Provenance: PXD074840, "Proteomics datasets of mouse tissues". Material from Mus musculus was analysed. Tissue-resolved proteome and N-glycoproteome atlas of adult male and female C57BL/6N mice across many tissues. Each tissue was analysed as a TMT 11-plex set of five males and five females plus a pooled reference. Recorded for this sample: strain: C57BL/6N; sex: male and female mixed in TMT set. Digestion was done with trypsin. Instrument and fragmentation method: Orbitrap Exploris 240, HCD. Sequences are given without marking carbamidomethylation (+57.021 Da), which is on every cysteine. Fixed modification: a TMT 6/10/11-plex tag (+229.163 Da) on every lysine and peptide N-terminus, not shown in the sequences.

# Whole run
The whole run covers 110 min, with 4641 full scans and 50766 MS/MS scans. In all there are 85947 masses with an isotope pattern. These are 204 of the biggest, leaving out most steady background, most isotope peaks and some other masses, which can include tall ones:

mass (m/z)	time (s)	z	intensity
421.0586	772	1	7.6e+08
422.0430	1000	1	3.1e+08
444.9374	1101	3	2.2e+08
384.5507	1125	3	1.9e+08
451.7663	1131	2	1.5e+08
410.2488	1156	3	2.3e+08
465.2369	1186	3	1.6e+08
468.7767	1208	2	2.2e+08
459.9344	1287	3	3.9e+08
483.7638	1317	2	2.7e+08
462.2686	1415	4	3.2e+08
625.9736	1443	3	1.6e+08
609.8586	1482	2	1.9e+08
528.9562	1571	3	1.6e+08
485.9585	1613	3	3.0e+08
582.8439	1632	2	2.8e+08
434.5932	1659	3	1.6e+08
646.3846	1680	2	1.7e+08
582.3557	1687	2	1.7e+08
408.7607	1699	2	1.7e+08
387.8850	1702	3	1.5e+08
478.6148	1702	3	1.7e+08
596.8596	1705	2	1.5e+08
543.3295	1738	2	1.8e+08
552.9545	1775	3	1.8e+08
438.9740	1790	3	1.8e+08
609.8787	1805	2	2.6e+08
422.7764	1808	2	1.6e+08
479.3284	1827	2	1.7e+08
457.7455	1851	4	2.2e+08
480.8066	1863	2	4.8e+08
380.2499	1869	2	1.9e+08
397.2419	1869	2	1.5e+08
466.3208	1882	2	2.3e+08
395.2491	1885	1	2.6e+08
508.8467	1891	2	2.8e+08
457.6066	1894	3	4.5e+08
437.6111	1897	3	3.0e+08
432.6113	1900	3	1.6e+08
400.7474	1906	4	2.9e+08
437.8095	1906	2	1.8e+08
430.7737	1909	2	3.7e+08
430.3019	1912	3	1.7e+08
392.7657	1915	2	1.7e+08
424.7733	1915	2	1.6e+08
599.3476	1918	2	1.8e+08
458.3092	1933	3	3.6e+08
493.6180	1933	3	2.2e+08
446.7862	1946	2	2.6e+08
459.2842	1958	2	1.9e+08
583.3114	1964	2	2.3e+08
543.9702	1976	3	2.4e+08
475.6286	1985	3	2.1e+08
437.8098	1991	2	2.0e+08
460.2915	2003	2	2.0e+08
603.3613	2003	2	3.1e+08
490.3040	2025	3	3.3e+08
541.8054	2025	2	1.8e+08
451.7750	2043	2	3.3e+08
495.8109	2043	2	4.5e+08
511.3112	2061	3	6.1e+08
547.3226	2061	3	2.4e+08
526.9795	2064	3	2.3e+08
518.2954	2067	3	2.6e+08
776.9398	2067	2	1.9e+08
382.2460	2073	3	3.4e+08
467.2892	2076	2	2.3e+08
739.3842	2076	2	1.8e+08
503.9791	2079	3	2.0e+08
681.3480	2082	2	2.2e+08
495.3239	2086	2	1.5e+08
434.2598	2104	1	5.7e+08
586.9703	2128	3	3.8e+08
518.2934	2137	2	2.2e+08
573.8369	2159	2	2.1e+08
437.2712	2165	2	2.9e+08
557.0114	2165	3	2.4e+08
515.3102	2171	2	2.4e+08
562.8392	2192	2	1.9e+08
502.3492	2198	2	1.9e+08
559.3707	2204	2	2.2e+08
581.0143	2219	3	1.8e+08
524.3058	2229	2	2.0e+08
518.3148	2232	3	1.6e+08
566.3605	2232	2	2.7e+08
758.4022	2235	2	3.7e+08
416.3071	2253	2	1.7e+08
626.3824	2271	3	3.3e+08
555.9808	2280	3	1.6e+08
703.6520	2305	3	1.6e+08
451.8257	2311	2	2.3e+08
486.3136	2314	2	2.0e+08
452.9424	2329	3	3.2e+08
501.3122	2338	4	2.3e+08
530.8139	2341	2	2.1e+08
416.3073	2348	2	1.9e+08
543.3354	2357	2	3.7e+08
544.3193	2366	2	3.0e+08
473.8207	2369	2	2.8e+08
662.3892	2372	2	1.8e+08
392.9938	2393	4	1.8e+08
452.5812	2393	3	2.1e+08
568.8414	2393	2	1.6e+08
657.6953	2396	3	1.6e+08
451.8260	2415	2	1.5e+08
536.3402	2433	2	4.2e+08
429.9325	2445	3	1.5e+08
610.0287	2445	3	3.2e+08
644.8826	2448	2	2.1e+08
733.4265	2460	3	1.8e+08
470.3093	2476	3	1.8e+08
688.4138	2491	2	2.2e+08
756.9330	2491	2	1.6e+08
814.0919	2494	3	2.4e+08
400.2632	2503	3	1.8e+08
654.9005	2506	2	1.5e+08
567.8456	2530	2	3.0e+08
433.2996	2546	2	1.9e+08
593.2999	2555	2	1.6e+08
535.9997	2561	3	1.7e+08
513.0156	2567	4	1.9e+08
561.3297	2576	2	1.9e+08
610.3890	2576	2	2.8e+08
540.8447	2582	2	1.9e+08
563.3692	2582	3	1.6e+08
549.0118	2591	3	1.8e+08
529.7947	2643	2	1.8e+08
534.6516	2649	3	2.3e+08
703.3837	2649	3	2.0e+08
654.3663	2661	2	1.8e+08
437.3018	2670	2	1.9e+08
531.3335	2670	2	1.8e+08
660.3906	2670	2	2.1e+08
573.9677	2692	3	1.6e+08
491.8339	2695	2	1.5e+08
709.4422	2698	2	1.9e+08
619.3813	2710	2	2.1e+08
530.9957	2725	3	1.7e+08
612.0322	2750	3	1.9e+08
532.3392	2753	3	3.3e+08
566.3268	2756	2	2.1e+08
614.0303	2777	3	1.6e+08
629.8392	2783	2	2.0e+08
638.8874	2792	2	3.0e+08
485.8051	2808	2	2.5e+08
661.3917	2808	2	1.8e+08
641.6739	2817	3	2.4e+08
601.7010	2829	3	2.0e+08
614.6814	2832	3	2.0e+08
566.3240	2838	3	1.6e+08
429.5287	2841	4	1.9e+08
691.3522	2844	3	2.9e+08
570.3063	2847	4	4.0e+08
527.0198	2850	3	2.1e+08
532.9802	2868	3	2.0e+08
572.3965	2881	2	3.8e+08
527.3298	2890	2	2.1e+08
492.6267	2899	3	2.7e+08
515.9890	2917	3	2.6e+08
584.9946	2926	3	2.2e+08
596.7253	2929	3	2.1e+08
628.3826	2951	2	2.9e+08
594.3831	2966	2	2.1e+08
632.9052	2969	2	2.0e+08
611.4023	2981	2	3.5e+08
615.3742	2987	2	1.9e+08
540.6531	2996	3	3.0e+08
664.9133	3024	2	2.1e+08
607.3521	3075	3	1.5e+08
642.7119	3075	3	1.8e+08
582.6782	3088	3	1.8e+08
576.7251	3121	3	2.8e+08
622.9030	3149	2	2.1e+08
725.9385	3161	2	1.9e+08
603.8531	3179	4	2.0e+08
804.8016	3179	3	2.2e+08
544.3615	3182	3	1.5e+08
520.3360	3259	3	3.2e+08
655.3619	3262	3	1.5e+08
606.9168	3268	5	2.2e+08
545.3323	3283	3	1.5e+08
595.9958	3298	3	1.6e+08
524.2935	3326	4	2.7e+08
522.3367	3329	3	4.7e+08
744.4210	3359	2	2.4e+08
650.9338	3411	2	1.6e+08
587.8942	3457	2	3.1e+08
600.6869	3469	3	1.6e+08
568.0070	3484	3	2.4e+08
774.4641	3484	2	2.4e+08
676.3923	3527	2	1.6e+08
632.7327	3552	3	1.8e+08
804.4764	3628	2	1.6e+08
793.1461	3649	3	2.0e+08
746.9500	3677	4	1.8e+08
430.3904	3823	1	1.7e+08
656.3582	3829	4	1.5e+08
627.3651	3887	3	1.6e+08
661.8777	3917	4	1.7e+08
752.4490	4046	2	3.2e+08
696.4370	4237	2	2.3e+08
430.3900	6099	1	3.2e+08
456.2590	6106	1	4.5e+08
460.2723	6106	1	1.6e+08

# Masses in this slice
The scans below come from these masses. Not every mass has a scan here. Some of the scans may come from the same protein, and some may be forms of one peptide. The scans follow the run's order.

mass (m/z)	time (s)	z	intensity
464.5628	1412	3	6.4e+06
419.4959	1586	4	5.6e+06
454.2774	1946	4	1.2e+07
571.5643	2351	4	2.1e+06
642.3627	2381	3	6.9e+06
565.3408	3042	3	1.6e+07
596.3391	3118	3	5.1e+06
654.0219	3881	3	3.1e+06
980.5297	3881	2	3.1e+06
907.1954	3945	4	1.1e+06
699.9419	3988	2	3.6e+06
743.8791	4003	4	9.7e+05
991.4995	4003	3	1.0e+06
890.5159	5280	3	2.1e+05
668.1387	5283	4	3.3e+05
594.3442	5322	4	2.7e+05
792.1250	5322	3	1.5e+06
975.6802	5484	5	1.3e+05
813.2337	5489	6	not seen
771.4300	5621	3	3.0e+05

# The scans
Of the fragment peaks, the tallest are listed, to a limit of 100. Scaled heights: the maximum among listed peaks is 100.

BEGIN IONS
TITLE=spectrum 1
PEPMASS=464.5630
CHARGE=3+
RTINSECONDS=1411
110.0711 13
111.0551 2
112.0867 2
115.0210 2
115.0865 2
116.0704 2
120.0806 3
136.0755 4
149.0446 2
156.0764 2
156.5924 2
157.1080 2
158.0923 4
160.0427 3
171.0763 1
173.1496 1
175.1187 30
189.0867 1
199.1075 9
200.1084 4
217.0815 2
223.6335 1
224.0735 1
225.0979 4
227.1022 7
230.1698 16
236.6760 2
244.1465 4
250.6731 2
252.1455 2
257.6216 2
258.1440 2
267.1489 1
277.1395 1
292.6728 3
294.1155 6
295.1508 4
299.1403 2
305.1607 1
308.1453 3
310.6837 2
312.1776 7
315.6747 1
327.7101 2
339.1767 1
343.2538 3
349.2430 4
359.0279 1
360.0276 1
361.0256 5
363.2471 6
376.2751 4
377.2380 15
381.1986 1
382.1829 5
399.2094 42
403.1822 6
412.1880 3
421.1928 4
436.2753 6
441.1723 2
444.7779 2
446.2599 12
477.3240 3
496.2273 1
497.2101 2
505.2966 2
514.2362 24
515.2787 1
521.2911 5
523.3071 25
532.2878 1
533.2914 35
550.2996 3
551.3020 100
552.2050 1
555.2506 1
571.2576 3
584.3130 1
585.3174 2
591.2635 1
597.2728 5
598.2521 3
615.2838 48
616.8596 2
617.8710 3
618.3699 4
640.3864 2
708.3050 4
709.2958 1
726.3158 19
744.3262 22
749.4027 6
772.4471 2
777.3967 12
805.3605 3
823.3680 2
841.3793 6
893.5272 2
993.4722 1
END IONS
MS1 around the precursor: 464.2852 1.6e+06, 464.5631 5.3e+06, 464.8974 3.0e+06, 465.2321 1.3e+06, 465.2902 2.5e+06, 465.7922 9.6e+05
Match: FSSPETDSHR
Confidence: almost certain, 99%
Also possible: none
Annotation:
ion	m/z
b3	551.3020
y5	615.2838
y3	399.2094
b3-18	533.2914
y1	175.1187
a3	523.3071
y4	514.2362
y6	744.3262
y6-18	726.3158
intact tag	230.1698
b1	377.2380
imm H	110.0711
b5	777.3967
b2-18	446.2599
internal PE-28	199.1075
y2	312.1776
internal PE	227.1022
a5	749.4027
a2	436.2753
y7	841.3793
y5-18	597.2728
y3-17	382.1829
internal SH	225.0979
a1	349.2430
y7^2+	421.1928
y3^2+	200.1084
y2-17	295.1508
y1-17	158.0923
y7-18^2+	412.1880
y5^2+	308.1453
y5-17	598.2521
imm F	120.0806
y4^2+	257.6216
y7-18	823.3680
y4-17	497.2101
y5-18^2+	299.1403
imm R-17	112.0867
internal TD	217.0815
y2^2+	156.5924
y1-18	157.1080
internal TDSH	441.1723
y3-18	381.1986
y4-18	496.2273
internal TD-28	189.0867
b7	993.4722

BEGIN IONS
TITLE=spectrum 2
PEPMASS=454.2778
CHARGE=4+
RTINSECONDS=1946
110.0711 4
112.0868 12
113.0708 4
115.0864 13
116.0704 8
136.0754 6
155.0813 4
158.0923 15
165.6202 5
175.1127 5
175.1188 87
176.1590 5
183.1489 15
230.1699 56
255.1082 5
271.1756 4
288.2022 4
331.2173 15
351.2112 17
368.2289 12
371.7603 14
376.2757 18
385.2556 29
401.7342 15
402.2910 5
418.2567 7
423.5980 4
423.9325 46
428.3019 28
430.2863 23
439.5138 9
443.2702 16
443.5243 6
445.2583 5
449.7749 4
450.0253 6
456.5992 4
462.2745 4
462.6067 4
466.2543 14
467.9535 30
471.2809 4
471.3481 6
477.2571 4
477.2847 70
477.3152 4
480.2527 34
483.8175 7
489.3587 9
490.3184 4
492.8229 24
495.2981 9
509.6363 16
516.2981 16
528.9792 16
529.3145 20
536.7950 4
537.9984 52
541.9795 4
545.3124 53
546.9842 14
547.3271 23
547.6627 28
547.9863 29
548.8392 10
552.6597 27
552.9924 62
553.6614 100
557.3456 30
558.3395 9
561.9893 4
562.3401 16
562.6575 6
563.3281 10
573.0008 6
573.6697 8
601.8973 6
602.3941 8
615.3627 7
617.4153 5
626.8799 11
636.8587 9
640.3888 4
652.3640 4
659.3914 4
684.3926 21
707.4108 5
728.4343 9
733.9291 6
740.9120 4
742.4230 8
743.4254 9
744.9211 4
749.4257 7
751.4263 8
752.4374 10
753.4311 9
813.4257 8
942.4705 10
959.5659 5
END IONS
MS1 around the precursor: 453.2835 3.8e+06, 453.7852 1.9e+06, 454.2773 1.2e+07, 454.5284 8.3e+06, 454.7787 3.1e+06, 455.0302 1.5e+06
Match: TVDREELKPIR
Confidence: almost certain, 99%
Also possible: none
Annotation:
ion	m/z
y1	175.1188
b8^3+	477.2847
intact tag	230.1699
b3	545.3124
y8^3+	423.9325
b6^2+	480.2527
y7^2+	557.3456
y3	385.2556
y5^2+	428.3019
b10^3+ isotope	547.6627
y6^2+	492.8229
b2	430.2863
b10^3+	547.3271
b4-17	684.3926
b4^2+	351.2112
b9^3+	509.6363
y1-17	158.0923
b1	331.2173
y4^2+	371.7603
y3-17	368.2289
imm R-17	112.0868
y8-17^2+	626.8799
b6-17	942.4705
y10^3+	495.2981
b5-17	813.4257
y6-18^2+	483.8175
internal LK	471.3481
y10-17^2+	733.9291
precursor-17^4+	450.0253
a2	402.2910
y2-17	271.1756
y9^3+ isotope	462.6067
precursor-18^4+	449.7749
y9^3+	462.2745
y2	288.2022
b7^2+	536.7950

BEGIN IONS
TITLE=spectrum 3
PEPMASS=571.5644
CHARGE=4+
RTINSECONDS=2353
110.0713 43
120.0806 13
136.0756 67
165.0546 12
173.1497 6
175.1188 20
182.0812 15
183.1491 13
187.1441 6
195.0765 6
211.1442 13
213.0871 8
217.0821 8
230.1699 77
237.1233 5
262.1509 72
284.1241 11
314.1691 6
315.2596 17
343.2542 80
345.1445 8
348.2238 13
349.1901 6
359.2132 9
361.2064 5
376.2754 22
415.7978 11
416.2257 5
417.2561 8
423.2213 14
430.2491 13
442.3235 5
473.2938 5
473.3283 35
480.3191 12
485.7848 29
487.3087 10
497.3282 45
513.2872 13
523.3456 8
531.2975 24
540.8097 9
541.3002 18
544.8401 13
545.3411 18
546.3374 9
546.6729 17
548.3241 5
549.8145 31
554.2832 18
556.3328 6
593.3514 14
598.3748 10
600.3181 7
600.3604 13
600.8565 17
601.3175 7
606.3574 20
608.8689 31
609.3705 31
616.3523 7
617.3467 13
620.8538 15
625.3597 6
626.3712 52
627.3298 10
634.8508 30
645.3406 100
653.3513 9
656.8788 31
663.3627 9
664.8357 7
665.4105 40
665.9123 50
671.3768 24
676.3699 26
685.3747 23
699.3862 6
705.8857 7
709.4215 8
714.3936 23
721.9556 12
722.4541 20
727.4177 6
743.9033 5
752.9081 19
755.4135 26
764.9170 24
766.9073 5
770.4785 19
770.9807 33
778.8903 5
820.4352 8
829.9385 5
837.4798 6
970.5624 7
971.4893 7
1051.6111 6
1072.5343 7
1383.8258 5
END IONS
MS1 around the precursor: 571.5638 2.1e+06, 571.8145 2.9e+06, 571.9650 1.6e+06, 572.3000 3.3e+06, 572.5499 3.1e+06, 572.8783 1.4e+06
Match: IPGEETDTIQHVKDSR
Confidence: almost certain, 99%
Also possible: none
Annotation:
ion	m/z
b1	343.2542
intact tag	230.1699
y2	262.1509
b4	626.3712
b3	497.3282
imm H	110.0713
y7^2+	549.8145
y9^2+	656.8788
y6^2+	485.7848
b5	755.4135
y11^2+	764.9170
y10^2+	714.3936
internal QHVK	722.4541
y1	175.1188
y8^2+	606.3574
y7-17^2+	541.3002
a1	315.2596
internal PGE	284.1241
a4	598.3748
y7-18^2+	540.8097
y5^2+	417.2561
y12-18^2+	820.4352
internal HVKD	709.4215
b7	971.4893
y10-17^2+	705.8857
b8	1072.5343
y6	970.5624
a5	727.4177

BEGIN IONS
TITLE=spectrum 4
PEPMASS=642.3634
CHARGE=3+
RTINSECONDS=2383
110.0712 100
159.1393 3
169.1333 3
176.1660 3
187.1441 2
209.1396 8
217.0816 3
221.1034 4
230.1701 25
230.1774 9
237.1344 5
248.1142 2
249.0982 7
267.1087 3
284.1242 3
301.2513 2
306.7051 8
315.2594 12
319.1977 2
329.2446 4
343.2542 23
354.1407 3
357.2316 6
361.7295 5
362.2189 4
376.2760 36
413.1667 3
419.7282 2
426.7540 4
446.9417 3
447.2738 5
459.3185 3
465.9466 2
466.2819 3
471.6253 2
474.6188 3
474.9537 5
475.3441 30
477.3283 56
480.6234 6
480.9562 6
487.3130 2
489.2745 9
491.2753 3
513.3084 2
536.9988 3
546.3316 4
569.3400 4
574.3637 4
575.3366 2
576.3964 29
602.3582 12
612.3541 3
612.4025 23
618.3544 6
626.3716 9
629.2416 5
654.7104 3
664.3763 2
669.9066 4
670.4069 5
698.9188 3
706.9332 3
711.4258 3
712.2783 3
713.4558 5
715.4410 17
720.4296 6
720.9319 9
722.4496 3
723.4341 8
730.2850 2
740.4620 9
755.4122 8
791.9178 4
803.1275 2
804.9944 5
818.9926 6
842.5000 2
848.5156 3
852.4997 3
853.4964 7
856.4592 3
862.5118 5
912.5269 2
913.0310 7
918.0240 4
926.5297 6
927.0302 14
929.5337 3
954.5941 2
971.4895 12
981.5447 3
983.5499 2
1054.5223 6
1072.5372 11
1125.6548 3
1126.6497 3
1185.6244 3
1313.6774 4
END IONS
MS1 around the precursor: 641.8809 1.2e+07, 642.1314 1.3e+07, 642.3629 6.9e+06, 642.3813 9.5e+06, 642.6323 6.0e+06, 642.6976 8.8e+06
Compared with scan 3, this peptide measures about 358.16 Da lighter. Recurring here: scan 3's b1, b4, b5, b7 and b8. Moved by the same mass, divided by the ion's charge: scan 3's y6 to 612.4025 (y3 here), y6^2+ to 306.7051 (y3^2+ here).
Match: IPGEETDTIQHVK
Confidence: almost certain, 99%
Also possible: none
Annotation:
ion	m/z
imm H	110.0712
y1	376.2760
y2	475.3441
intact tag	230.1701
b1	343.2542
y3	612.4025
b7	971.4895
a1	315.2594
b8	1072.5372
y4	740.4620
b4	626.3716
y3^2+	306.7051
y4-17	723.4341
internal HV-28	209.1396
b5	755.4122
b8-18	1054.5223
internal HV	237.1344
internal PGEETD	629.2416
y12^2+	791.9178
y4-17^2+	362.2189
b10	1313.6774
internal PGEE	413.1667
y4-18	722.4496
b9	1185.6244
internal PGE	284.1242
internal TD	217.0816
b6	856.4592
y6	954.5941
Probably mixed in: VCLLHEKTPVSEHVTK (4+, m/z 641.88): y3 576.3964, b3 602.3582, y4 713.4558, b4 715.4410, b5 852.4997, b6 981.5447, y8 1125.6548

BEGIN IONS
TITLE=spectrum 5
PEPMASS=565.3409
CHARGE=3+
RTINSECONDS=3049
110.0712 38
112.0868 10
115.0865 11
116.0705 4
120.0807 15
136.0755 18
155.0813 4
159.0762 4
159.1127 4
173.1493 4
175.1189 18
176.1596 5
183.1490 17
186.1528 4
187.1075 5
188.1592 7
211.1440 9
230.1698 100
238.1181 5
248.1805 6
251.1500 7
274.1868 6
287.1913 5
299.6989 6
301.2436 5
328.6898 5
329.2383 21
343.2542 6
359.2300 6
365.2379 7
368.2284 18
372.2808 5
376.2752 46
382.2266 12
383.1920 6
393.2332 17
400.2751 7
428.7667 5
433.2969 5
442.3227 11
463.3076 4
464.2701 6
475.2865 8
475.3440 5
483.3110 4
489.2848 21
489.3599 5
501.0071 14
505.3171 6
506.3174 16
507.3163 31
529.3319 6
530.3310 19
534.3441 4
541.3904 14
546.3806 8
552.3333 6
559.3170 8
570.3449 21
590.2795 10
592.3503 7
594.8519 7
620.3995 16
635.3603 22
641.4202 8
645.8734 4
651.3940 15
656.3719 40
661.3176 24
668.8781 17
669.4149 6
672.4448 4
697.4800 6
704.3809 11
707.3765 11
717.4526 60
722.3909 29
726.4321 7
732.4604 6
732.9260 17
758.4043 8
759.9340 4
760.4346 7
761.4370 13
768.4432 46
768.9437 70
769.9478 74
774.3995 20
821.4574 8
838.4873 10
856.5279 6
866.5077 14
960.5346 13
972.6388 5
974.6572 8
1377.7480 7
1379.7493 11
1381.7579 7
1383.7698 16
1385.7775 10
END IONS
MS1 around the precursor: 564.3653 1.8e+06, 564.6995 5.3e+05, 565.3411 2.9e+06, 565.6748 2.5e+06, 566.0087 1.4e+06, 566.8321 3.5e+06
Match: YLESVRPLMK
Confidence: almost certain, 99%
Also possible: none
Annotation:
ion	m/z
intact tag	230.1698
y4	717.4526
y1	376.2752
y2	507.3163
b4	722.3909
b3	635.3603
b6^2+	489.2848
y7^2+	530.3310
imm Y	136.0755
b1	393.2332
y3	620.3995
b2	506.3174
y9^2+	651.3940
b6-17	960.5346
b4-18	704.3809
imm R-17	112.0868
b5	821.4574
a1	365.2379
y8^2+	594.8519
y5-17	856.5279
y4^2+	359.2300
y5-17^2+	428.7667

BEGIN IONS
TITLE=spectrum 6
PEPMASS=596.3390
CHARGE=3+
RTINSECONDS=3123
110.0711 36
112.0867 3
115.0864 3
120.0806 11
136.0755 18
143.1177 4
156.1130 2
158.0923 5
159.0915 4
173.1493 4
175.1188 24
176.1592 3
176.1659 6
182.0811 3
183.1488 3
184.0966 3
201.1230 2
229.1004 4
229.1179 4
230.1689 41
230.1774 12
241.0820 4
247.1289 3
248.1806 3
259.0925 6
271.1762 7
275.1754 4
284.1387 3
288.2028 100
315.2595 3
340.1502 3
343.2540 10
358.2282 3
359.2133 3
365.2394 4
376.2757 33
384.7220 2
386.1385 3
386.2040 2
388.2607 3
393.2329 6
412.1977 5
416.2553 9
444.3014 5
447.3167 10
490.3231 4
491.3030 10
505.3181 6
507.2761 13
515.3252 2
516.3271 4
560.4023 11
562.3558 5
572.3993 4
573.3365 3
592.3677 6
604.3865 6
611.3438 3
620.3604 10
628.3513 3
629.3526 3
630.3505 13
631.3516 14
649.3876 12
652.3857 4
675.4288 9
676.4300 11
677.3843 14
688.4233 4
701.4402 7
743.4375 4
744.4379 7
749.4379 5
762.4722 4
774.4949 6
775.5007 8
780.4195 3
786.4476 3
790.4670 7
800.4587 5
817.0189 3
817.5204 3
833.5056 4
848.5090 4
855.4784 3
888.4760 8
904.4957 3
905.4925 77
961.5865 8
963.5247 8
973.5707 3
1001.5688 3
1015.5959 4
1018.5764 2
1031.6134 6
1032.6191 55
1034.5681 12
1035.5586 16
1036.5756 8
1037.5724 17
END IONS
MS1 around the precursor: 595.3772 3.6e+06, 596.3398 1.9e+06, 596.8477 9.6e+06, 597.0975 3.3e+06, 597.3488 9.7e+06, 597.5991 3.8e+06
Match: QICLSGLHSWK
Confidence: highly likely, 90%
Also possible: none
Annotation:
ion	m/z
intact tag	230.1689
imm H	110.0711
y1	376.2757
b3	631.3516
y3	649.3876
b6	888.4760
b4	744.4379
y2	562.3558
imm W	159.0915
b7	1001.5688
a7	973.5707
y4	786.4476
b1	358.2282
y4-18^2+	384.7220

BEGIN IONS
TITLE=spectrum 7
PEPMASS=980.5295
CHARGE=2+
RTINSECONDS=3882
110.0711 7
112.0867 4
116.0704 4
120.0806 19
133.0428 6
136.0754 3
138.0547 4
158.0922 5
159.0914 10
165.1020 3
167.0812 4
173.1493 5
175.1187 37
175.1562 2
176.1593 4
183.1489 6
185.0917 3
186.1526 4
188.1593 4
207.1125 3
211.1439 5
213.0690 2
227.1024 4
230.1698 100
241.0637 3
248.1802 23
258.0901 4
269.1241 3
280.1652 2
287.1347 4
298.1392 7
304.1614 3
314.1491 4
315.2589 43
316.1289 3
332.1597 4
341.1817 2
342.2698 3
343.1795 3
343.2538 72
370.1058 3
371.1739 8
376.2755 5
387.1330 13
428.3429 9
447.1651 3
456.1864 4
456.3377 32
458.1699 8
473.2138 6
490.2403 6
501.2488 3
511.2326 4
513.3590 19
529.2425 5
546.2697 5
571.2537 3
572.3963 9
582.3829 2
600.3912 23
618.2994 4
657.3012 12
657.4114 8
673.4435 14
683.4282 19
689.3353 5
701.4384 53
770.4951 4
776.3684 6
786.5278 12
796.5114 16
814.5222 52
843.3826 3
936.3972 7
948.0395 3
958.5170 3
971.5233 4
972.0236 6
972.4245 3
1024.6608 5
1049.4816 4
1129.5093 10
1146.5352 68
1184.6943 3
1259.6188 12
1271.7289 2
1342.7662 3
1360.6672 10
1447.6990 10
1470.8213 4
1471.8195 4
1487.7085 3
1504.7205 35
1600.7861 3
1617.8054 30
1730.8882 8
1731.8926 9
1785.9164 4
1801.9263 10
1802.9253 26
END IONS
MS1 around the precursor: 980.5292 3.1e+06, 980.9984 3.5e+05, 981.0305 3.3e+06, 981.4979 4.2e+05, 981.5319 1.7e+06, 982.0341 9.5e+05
Match: LLGSTIPLCSAQWER
Confidence: almost certain, 99%
Also possible: none
Annotation:
ion	m/z
intact tag	230.1698
b1	343.2538
y9	1146.5352
b5	701.4384
b6	814.5222
a1	315.2589
y1	175.1187
y13	1504.7205
b2	456.3377
y14	1617.8054
b4	600.3912
b3	513.3590
b5-18	683.4282
b6-18	796.5114
a5	673.4435
internal PLCSAQ	657.3012
y10	1259.6188
a6	786.5278
y11	1360.6672
y12	1447.6990
imm W	159.0914
y9-17	1129.5093
a2	428.3429
a4	572.3963
internal PLC	371.1739
y7	936.3972
y6	776.3684
imm C(cam)	133.0428
precursor-17^2+	972.0236
y3-17	473.2138
y3	490.2403
internal IP-28	183.1489
internal PLCSA	529.2425
internal IP	211.1439
b8	1024.6608
y1-17	158.0922
y5	689.3353
y2-17	287.1347
precursor-18^2+	971.5233
y8	1049.4816
imm R-17	112.0867
b12 isotope	1471.8195
b12	1470.8213
y4	618.2994
b11	1342.7662
internal WE	316.1289
y2	304.1614
internal CSAQ	447.1651
b9	1184.6943
y14-17	1600.7861
b10	1271.7289
b4-18	582.3829

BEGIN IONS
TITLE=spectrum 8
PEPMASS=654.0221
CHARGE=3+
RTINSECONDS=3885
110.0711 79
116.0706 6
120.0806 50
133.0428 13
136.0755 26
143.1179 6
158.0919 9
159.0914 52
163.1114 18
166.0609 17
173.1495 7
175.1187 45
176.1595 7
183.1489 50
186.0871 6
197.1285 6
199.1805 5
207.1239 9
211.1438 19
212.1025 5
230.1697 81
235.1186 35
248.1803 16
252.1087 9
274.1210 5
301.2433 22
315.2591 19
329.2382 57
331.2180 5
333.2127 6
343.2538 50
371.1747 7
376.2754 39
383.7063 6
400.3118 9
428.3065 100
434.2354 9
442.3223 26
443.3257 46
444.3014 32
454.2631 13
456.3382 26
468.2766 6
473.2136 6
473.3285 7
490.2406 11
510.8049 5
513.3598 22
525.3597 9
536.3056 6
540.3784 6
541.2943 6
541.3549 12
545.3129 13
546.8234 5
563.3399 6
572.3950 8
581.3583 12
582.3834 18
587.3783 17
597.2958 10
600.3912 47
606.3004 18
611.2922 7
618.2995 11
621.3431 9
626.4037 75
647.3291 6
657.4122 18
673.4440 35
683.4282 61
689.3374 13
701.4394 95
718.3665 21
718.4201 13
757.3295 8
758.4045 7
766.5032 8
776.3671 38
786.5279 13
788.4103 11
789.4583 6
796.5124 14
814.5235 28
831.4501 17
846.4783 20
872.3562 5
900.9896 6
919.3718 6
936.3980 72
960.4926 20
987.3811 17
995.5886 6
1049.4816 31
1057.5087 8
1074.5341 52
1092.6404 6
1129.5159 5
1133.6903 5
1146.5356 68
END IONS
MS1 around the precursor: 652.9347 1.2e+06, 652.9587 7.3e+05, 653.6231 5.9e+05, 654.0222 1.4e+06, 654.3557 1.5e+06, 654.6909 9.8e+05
The same neutral mass as scan 7, in a different charge state and at about the same time. Shared peaks include that scan's y1, y3, y4, y5, y6, y7, y8 and y9.
Match: LLGSTIPLCSAQWER
Confidence: almost certain, 99%
Also possible: none
Annotation:
ion	m/z
b5	701.4394
intact tag	230.1697
y7	936.3980
y9	1146.5356
b5-18	683.4282
imm W	159.0914
b1	343.2538
b4	600.3912
y1	175.1187
y6	776.3671
a5	673.4440
y8	1049.4816
b6	814.5235
b2	456.3382
b3	513.3598
a1	315.2591
b4-18	582.3834
b6-18	796.5124
imm C(cam)	133.0428
a6	786.5279
y5	689.3374
y4	618.2995
y3	490.2406
y1-17	158.0919
a4	572.3950
internal PLC	371.1747
y3-17	473.2136
y7-17	919.3718
y9-17	1129.5159

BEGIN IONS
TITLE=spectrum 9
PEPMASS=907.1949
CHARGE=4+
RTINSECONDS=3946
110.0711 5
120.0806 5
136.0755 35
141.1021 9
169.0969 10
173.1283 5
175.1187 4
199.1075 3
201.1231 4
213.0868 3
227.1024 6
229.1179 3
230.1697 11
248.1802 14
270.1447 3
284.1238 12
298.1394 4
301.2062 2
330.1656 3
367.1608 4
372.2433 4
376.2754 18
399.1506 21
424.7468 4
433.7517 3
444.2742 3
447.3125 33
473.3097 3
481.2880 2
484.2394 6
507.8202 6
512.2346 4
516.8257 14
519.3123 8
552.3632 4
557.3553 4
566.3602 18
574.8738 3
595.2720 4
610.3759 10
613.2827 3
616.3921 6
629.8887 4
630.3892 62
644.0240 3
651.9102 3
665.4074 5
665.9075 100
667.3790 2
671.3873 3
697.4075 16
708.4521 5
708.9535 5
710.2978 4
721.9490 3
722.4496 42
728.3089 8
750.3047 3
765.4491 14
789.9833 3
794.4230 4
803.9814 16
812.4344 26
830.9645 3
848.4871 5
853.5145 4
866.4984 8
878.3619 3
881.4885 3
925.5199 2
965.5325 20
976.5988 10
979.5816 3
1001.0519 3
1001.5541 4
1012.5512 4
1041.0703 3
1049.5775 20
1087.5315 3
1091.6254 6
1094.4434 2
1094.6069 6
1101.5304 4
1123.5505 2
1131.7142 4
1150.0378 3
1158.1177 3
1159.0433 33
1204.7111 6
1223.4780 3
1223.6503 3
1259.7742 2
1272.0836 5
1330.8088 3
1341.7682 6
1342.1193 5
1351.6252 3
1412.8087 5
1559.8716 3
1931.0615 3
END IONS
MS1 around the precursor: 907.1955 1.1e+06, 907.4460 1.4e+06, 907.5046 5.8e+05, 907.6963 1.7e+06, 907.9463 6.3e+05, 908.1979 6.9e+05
Match: AAFFVTLDESEQGYREEDPEASIDSYAK
Confidence: almost certain, 99%
Also possible: none
Annotation:
ion	m/z
imm Y	136.0755
b18^2+	1159.0433
y2	447.3125
y5	812.4344
y1	376.2754
y4	697.4075
b5	765.4491
intact tag	230.1697
y3	610.3759
b3	519.3123
b6	866.4984
b8	1094.6069
b20^2+	1272.0836
b6-18	848.4871
imm F	120.0806
b22-18^2+	1342.1193
b17^2+	1101.5304
internal PEA	298.1394
b2	372.2433
y5-18	794.4230
y7	1012.5512
b18-18^2+	1150.0378
internal TLD	330.1656
b9	1223.6503
b7	979.5816
internal PEASID	613.2827
b1	301.2062
y6	925.5199

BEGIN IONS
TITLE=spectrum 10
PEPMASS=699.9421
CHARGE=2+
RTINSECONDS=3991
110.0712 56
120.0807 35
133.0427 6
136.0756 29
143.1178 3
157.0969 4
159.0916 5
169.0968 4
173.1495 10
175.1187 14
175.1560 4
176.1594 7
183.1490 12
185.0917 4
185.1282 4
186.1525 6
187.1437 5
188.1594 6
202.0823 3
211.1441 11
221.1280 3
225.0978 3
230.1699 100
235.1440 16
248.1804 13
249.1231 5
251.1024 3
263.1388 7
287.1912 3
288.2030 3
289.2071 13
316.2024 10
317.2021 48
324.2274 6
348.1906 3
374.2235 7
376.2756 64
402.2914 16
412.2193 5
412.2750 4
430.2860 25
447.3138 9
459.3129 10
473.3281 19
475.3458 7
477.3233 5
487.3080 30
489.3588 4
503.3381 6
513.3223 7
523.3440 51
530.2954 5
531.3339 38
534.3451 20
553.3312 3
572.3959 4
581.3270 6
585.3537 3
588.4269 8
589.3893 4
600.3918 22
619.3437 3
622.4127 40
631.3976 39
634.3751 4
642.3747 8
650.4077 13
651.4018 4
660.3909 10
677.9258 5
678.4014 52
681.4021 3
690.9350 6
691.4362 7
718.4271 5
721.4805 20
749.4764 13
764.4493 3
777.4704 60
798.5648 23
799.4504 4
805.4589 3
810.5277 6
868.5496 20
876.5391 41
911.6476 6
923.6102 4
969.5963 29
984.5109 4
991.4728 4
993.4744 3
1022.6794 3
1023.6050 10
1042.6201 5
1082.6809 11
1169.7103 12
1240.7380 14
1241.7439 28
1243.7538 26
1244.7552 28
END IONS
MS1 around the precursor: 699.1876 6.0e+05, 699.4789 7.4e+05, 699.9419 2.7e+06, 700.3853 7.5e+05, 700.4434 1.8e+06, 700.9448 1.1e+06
Match: SITFVVFK
Confidence: almost certain, 99%
Also possible: none
Annotation:
ion	m/z
intact tag	230.1699
y1	376.2756
b5	777.4704
b4	678.4014
y2	523.3440
b1	317.2021
b6	876.5391
y3	622.4127
b3	531.3339
imm F	120.0807
y6	969.5963
b2	430.2860
y5	868.5496
y4	721.4805
a2	402.2914
a4	650.4077
a1	289.2071
a5	749.4764
y7	1082.6809
b4-18	660.3909
b7	1023.6050
b3-18	513.3223
precursor-18^2+ isotope	691.4362
precursor-18^2+	690.9350
a3	503.3381
internal TF	249.1231
b2-18	412.2750
internal TFV	348.1906
internal TF-28	221.1280

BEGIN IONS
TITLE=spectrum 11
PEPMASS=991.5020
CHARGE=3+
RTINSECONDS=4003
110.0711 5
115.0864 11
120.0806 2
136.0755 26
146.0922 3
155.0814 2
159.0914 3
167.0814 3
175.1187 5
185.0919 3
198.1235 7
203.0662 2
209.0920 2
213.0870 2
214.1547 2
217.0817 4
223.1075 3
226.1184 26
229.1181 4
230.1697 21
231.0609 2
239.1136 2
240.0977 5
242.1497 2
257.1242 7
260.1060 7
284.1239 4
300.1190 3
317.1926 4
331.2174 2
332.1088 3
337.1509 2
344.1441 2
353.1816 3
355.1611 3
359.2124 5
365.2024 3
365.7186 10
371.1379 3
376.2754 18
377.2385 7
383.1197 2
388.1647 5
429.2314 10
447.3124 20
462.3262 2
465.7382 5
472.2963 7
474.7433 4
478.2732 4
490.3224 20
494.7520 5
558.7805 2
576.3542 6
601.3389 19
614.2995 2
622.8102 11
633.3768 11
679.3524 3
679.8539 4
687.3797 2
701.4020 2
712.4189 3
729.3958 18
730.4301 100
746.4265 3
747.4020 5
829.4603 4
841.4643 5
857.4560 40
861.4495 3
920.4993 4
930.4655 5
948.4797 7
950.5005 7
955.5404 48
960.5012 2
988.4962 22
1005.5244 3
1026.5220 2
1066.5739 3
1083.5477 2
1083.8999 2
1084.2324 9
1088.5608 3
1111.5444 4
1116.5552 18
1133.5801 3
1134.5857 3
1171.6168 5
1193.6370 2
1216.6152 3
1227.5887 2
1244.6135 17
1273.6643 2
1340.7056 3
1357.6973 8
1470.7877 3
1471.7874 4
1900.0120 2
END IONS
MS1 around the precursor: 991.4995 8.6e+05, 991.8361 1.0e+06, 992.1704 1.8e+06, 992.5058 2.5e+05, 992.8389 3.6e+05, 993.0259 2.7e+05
Match: ELEQQMQQILDDTSEPQPGEAK
Confidence: almost certain, 99%
Also possible: none
Annotation:
ion	m/z
y5	730.4301
y7	955.5404
b5	857.4560
internal PQ	226.1184
b6	988.4962
intact tag	230.1697
y2	447.3124
b3	601.3389
b4	729.3958
y1	376.2754
b7	1116.5552
b8	1244.6135
y4	633.3768
y5^2+	365.7186
b9	1357.6973
internal PQ-28	198.1235
b2	472.2963
internal QQ	257.1242
internal QM	260.1060
y3	576.3542
b1	359.2124
internal QQM	388.1647
y6-17	841.4643
y9	1171.6168
internal DT	217.0817
a5	829.4603
internal PGE	284.1239
internal LD	229.1181
y7^2+	478.2732
y4^2+	317.1926
b10 isotope	1471.7874
a8	1216.6152
internal DDT	332.1088
a7	1088.5608
y8-18	1066.5739
internal EPQ	355.1611
b10	1470.7877
y5-18	712.4189
internal DD	231.0609
internal QI	242.1497
internal PG	155.0814
b8-17	1227.5887
a6	960.5012
a4	701.4020
internal LDD	344.1441
internal QI-28	214.1547
internal EPQ-18	337.1509
internal DD-28	203.0662
a1	331.2174

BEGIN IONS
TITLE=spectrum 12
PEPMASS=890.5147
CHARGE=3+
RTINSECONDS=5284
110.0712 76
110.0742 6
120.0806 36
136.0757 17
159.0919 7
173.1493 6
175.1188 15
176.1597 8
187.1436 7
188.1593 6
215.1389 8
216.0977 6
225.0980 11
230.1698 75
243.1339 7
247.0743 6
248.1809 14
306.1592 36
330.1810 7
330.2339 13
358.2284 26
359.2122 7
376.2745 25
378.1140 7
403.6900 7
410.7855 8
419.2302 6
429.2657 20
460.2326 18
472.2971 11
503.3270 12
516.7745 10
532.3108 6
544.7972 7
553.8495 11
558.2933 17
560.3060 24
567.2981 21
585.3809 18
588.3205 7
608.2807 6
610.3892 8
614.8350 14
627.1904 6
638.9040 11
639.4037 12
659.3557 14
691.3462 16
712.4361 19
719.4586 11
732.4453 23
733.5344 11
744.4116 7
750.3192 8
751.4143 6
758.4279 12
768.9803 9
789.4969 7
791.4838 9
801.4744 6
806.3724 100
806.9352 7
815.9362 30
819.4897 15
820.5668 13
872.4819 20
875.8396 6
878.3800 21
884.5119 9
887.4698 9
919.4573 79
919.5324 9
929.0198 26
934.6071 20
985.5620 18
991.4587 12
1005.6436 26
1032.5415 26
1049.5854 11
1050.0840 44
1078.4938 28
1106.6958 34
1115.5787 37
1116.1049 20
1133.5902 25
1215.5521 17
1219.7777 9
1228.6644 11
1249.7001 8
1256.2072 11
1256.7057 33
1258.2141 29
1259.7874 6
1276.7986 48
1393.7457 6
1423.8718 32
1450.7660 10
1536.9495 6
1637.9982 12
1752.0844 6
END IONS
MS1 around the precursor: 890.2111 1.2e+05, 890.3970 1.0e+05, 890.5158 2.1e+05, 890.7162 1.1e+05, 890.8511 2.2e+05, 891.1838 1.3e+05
Match: QAMMDIITLFGLTANSKK
Confidence: almost certain, 99%
Also possible: none
Annotation:
ion	m/z
b5	806.3724
b6	919.4573
intact tag	230.1698
y8	1276.7986
b8-18	1115.5787
imm F	120.0806
y6	1106.6958
y9	1423.8718
b1	358.2284
b7	1032.5415
y5	1005.6436
b8	1133.5902
y1	376.2745
b3	560.3060
b2	429.2657
y4	934.6071
y9^2+	712.4361
b4	691.3462
a1	330.2339
y3	820.5668
y5^2+	503.3270
y11	1637.9982
y8^2+ isotope	639.4037
y8^2+	638.9040
b9-18	1228.6644
y2	733.5344
y6^2+	553.8495
b11	1450.7660
y10^2+	768.9803
precursor-18^3+	884.5119
y7	1219.7777
y7^2+	610.3892
internal IT	215.1389
y3^2+	410.7855
internal IT-28	187.1436
internal MMD	378.1140
y10	1536.9495
b10	1393.7457
internal TLFG	419.2302
a3	532.3108
internal MD	247.0743

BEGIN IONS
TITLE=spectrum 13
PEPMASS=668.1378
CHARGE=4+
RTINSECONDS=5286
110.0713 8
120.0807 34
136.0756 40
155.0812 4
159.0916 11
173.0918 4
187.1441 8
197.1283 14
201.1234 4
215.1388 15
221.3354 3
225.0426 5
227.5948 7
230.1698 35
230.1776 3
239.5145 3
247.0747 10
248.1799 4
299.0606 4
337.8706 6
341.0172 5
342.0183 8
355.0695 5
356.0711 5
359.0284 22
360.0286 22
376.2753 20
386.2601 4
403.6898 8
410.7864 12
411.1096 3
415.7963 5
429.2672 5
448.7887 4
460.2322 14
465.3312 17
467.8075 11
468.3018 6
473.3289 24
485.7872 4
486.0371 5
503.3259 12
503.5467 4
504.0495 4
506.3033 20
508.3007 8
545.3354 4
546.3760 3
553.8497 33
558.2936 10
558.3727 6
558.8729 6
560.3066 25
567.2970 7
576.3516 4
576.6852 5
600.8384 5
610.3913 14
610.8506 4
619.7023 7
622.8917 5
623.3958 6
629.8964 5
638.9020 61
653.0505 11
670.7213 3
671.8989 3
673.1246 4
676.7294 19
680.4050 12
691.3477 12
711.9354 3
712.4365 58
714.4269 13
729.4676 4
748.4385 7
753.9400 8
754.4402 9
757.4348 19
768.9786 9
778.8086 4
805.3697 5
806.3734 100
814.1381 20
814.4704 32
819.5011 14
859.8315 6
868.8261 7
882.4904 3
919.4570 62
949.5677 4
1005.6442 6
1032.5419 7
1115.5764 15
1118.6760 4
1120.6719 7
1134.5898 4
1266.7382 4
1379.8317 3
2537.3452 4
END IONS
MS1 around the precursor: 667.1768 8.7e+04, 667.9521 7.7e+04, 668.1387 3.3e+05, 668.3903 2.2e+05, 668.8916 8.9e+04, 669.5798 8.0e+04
The same neutral mass as scan 12, at another charge and at about the same time. The peaks in common include that scan's y3^2+, y5, y5^2+, y6^2+, y7^2+, y8^2+, y9^2+ and y10^2+.
Match: QAMMDIITLFGLTANSKK
Confidence: almost certain, 99%
Also possible: none
Annotation:
ion	m/z
b5	806.3734
b6	919.4570
y8^2+	638.9020
y9^2+	712.4365
intact tag	230.1698
imm F	120.0807
y6^2+	553.8497
b3	560.3066
y1	376.2753
internal IT	215.1388
b8-18	1115.5764
y11^2+	819.5011
y7^2+	610.3913
internal IT-18	197.1283
y3^2+	410.7864
b4	691.3477
y5^2+	503.3259
y4^2+	467.8075
internal MD	247.0747
y10^2+	768.9786
internal IT-28	187.1441
b7	1032.5419
y5	1005.6442
y8-18^2+	629.8964
b2	429.2672
y6-17^2+	545.3354
internal TA	173.0918
internal TA-18	155.0812

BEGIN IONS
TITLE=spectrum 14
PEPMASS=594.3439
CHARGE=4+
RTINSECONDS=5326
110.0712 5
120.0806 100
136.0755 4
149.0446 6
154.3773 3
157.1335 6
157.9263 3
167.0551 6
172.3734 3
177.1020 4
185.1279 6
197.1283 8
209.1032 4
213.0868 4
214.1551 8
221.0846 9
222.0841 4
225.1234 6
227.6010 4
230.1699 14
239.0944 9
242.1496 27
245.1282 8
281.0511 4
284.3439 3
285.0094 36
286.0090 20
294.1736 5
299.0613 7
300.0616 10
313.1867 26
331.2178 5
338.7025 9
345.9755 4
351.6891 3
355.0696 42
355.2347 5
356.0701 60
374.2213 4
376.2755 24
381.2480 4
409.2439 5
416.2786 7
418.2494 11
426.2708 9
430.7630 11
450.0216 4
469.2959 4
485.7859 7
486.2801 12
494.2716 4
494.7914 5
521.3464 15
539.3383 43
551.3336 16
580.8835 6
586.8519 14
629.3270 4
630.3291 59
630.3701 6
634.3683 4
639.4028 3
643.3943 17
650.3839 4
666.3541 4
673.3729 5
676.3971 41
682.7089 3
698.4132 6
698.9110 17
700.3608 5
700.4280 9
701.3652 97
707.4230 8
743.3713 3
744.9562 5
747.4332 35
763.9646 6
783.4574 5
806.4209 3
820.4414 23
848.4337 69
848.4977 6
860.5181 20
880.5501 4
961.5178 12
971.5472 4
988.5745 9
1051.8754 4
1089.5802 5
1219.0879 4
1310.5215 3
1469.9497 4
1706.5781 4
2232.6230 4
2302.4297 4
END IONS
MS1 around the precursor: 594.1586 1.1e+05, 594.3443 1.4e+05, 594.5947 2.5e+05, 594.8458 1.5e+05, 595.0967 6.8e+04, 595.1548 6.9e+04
Match: TSPDAFIQLALQLAHYK
Confidence: almost certain, 99%
Also possible: none
Annotation:
ion	m/z
imm F	120.0806
b5	701.3652
b6	848.4337
b4	630.3291
y2	539.3383
y3	676.3971
y4	747.4332
internal IQ	242.1496
internal QLA	313.1867
y1	376.2755
a6	820.4414
y5	860.5181
y10-17^2+	698.9110
y9^2+	643.3943
y7^2+	551.3336
intact tag	230.1699
y8^2+	586.8519
b7	961.5178
y6-17^2+	486.2801
b2	418.2494
y5^2+	430.7630
internal IQLA	426.2708
y3^2+	338.7025
y6	988.5745
internal IQ-28	214.1551
y10^2+	707.4230
internal LA	185.1279
y11^2+	763.9646
internal LA-28	157.1335
b1	331.2178
internal IQL	355.2347
y6^2+	494.7914
a5	673.3729
imm H	110.0712
b8	1089.5802
y4^2+	374.2213
internal AH	209.1032
y6-17	971.5472
imm Y	136.0755
internal PD	213.0868

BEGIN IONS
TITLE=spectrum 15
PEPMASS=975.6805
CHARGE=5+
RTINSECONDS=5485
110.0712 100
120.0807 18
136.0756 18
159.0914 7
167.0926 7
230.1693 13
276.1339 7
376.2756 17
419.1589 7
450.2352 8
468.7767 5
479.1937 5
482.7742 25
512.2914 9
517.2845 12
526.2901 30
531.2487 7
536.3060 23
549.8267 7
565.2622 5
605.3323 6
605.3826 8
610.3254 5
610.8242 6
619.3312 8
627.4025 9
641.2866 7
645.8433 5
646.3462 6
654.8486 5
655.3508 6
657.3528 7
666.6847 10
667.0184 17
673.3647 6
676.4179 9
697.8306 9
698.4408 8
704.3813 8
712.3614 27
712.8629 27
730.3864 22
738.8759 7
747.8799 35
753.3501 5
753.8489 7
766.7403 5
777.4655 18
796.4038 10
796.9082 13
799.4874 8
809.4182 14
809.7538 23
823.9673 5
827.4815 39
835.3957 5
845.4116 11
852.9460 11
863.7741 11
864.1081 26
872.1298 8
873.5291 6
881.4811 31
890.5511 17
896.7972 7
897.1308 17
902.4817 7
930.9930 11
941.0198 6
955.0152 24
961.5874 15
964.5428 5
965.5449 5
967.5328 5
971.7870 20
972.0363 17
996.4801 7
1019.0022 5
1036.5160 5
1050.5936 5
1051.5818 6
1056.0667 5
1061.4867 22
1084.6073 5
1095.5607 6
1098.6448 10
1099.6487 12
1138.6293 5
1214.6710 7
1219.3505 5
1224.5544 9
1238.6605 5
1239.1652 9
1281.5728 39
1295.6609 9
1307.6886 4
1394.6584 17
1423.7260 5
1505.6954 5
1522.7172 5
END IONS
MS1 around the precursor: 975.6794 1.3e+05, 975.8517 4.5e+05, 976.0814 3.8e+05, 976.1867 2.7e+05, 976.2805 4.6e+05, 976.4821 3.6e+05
Match: IGINAEHSWADAPIVGHLWEYVMATDVFQLGYSEDGHCK
Confidence: almost certain, 99%
Also possible: none
Annotation:
ion	m/z
imm H	110.0712
b6	827.4815
y9	1281.5728
b12^2+	747.8799
b8^2+	526.2901
b11^2+ isotope	712.8629
b11^2+	712.3614
b21^3+ isotope	864.1081
b7^2+	482.7742
y2	536.3060
b20^3+ isotope	809.7538
y4	730.3864
y7	1061.4867
imm Y	136.0756
imm F	120.0807
y10	1394.6584
b17^3+ isotope	667.0184
y1	376.2756
b22^3+ isotope	897.1308
b20^3+	809.4182
intact tag	230.1693
b13^2+ isotope	796.9082
b8-18^2+	517.2845
b16^2+	930.9930
b21^3+	863.7741
y5	845.4116
b14^2+	852.9460
b13^2+	796.4038
b17^3+	666.6847
y10^2+	697.8306
b4	627.4025
y8	1224.5544
b5	698.4408
b18^3+	704.3813
a6	799.4874
b9^2+	619.3312
y9^2+	641.2866
internal MATD	419.1589
internal FQ	276.1339
imm W	159.0914
y7^2+	531.2487
b15^2+	902.4817
b22^3+	896.7972
b12-18^2+	738.8759
y11-17^2+ isotope	753.8489
b10-18^2+ isotope	646.3462
b8	1051.5818
b9-18^2+ isotope	610.8242
y3	673.3647
y3-18	655.3508
b9-18^2+	610.3254
y11-17	1505.6954
b7 isotope	965.5449
b18^2+	1056.0667
b10^2+	654.8486
y11	1522.7172
y12^2+	835.3957
precursor^4+	1219.3505
b10-18^2+	645.8433
b7	964.5428
b11	1423.7260
internal WEY	479.1937
y11-17^2+	753.3501

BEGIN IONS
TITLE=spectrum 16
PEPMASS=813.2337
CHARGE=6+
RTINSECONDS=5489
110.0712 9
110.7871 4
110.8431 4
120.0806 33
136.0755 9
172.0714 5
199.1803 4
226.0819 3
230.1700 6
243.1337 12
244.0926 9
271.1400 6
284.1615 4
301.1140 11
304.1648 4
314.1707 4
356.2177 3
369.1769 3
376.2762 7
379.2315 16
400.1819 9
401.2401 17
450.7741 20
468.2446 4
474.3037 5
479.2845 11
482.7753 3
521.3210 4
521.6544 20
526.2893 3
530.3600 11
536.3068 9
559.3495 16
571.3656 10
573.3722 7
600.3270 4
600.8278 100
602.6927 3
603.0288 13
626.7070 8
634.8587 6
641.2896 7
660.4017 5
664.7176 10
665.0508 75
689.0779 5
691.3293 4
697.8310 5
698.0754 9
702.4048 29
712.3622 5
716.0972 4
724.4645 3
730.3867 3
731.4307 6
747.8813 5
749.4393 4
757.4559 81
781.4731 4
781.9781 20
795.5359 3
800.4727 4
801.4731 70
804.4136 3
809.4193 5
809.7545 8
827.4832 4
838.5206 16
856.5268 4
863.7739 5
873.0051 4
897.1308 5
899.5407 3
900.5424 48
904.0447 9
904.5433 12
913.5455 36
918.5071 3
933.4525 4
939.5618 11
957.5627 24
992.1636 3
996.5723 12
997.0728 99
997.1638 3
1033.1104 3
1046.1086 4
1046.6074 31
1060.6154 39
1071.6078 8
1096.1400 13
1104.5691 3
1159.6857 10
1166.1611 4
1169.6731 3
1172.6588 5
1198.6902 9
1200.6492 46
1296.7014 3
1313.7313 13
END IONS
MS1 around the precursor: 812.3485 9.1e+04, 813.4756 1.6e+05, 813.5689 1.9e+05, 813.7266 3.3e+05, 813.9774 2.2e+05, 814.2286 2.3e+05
The same neutral mass as scan 15, in a different charge state and at about the same time. Shared peaks include scan 15's b12^2+, b20^3+, b21^3+, y1, y2, y4, y9^2+ and y10^2+.
Match: IGINAEHSWADAPIVGHLWEYVMATDVFQLGYSEDGHCK
Confidence: highly likely, 90%
Also possible: none
Annotation:
ion	m/z
imm F	120.0806
y2	536.3068
imm H	110.0712
imm Y	136.0755
b20^3+ isotope	809.7545
y1	376.2762
y9^2+	641.2896
intact tag	230.1700
b11^2+	712.3622
y10^2+	697.8310
b21^3+	863.7739
b12^2+	747.8813
b20^3+	809.4193
b6	827.4832
b7^2+	482.7753
b8^2+	526.2893
y4	730.3867
Probably mixed in: KKDLFQDLMADVVFGVPSVIVSR (4+, m/z 813.48): y4 474.3037, y5 573.3722, y6 660.4017, y7 757.4559, y8 856.5268, y9 913.5455, y10 1060.6154, y11 1159.6857

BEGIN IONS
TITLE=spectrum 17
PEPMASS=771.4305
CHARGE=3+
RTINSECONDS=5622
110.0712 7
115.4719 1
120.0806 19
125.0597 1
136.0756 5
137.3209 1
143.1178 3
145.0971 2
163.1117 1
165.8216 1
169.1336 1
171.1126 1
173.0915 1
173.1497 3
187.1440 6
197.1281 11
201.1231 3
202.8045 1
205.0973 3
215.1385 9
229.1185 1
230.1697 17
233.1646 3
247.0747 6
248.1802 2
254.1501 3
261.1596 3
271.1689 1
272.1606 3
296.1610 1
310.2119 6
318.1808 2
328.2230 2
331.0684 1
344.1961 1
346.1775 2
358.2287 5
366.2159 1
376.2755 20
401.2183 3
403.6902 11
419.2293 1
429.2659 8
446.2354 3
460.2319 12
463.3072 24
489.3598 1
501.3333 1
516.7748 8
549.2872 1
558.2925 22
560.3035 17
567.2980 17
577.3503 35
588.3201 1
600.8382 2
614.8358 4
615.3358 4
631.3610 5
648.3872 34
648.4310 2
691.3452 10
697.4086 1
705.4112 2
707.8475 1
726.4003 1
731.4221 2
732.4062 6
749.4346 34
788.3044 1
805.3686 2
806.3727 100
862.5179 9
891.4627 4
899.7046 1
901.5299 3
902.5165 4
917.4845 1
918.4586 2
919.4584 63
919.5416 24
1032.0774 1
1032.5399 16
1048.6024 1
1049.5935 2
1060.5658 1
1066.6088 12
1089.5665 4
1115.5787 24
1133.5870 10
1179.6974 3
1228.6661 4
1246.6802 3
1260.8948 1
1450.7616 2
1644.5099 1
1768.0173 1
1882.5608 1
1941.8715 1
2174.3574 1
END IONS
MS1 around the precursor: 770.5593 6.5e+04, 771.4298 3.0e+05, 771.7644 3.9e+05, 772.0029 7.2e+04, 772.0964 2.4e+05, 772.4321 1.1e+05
Against scan 13, this peptide measures about 357.25 Da lighter. The peaks in common include scan 13's b2, b3, b4, b5, b6, b7 and y1. Shifted by that mass: scan 13's y5 to 648.3872 (y4 here).
Match: QAMMDIITLFGLTANSK
Confidence: almost certain, 99%
Also possible: none
Annotation:
ion	m/z
b5	806.3727
b6	919.4584
y3	577.3503
y5	749.4346
y4	648.3872
b8-18	1115.5787
y7	919.5416
y2	463.3072
y1	376.2755
imm F	120.0806
b3	560.3035
intact tag	230.1697
b7	1032.5399
y8	1066.6088
internal IT-18	197.1281
b4	691.3452
b8	1133.5870
internal IT	215.1385
y6	862.5179
b2	429.2659
internal MD	247.0747
internal IT-28	187.1440
y5-17	732.4062
internal IIT-18	310.2119
b1	358.2287
y4-17	631.3610
b9-18	1228.6661
a6	891.4627
y7-17	902.5165
internal GLT-18	254.1501
y7-18	901.5299
y9	1179.6974
internal GL-28	143.1178
b9	1246.6802
internal FG	205.0973
internal LF-28	233.1646
internal LF	261.1596
internal DI-28	201.1231
internal GLT	272.1606
internal IIT	328.2230
internal TA-28	145.0971
internal LFG	318.1808
y5-18	731.4221
b11	1450.7616
y8-18	1048.6024
internal TLFG	419.2293
internal TA	173.0915
internal DI	229.1185
y11^2+	697.4086
y5-18^2+	366.2159
internal GL	171.1126

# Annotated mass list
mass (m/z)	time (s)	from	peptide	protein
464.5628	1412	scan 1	FSSPETDSHR	Cpt1a
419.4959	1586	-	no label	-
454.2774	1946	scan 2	TVDREELKPIR	Cpt1a
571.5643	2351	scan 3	IPGEETDTIQHVKDSR	Cpt1a
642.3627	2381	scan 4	IPGEETDTIQHVK	Cpt1a
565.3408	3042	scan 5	YLESVRPLMK	Cpt1a
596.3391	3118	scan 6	QICLSGLHSWK	Cpt1a
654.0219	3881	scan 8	LLGSTIPLCSAQWER	Cpt1a
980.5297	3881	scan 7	LLGSTIPLCSAQWER	Cpt1a
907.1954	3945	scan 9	AAFFVTLDESEQGYREEDPEASIDSYAK	Cpt1a
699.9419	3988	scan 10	SITFVVFK	Cpt1a
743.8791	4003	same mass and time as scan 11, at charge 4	ELEQQMQQILDDTSEPQPGEAK	Cpt1a
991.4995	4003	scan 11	ELEQQMQQILDDTSEPQPGEAK	Cpt1a
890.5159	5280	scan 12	QAMMDIITLFGLTANSKK	Cpt1a
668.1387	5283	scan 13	QAMMDIITLFGLTANSKK	Cpt1a
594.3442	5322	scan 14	TSPDAFIQLALQLAHYK	Cpt1a
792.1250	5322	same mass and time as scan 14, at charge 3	TSPDAFIQLALQLAHYK	Cpt1a
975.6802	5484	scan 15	IGINAEHSWADAPIVGHLWEYVMATDVFQLGYSEDGHCK	Cpt1a
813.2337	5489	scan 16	IGINAEHSWADAPIVGHLWEYVMATDVFQLGYSEDGHCK	Cpt1a
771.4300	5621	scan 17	QAMMDIITLFGLTANSK	Cpt1a

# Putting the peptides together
- Scans 1, 2, 3, 4, 5, 6, 7, 8, 9, 10, 11, 12, 13, 14, 15, 16 and 17: 14 peptides of Carnitine O-palmitoyltransferase 1, liver isoform (Cpt1a, P97742). These scans cover residues 30-40, 186-195, 285-310, 317-332, 358-379, 414-441, 456-463, 467-505, 564-580, 740-749 and 756-773 of its 773 residues.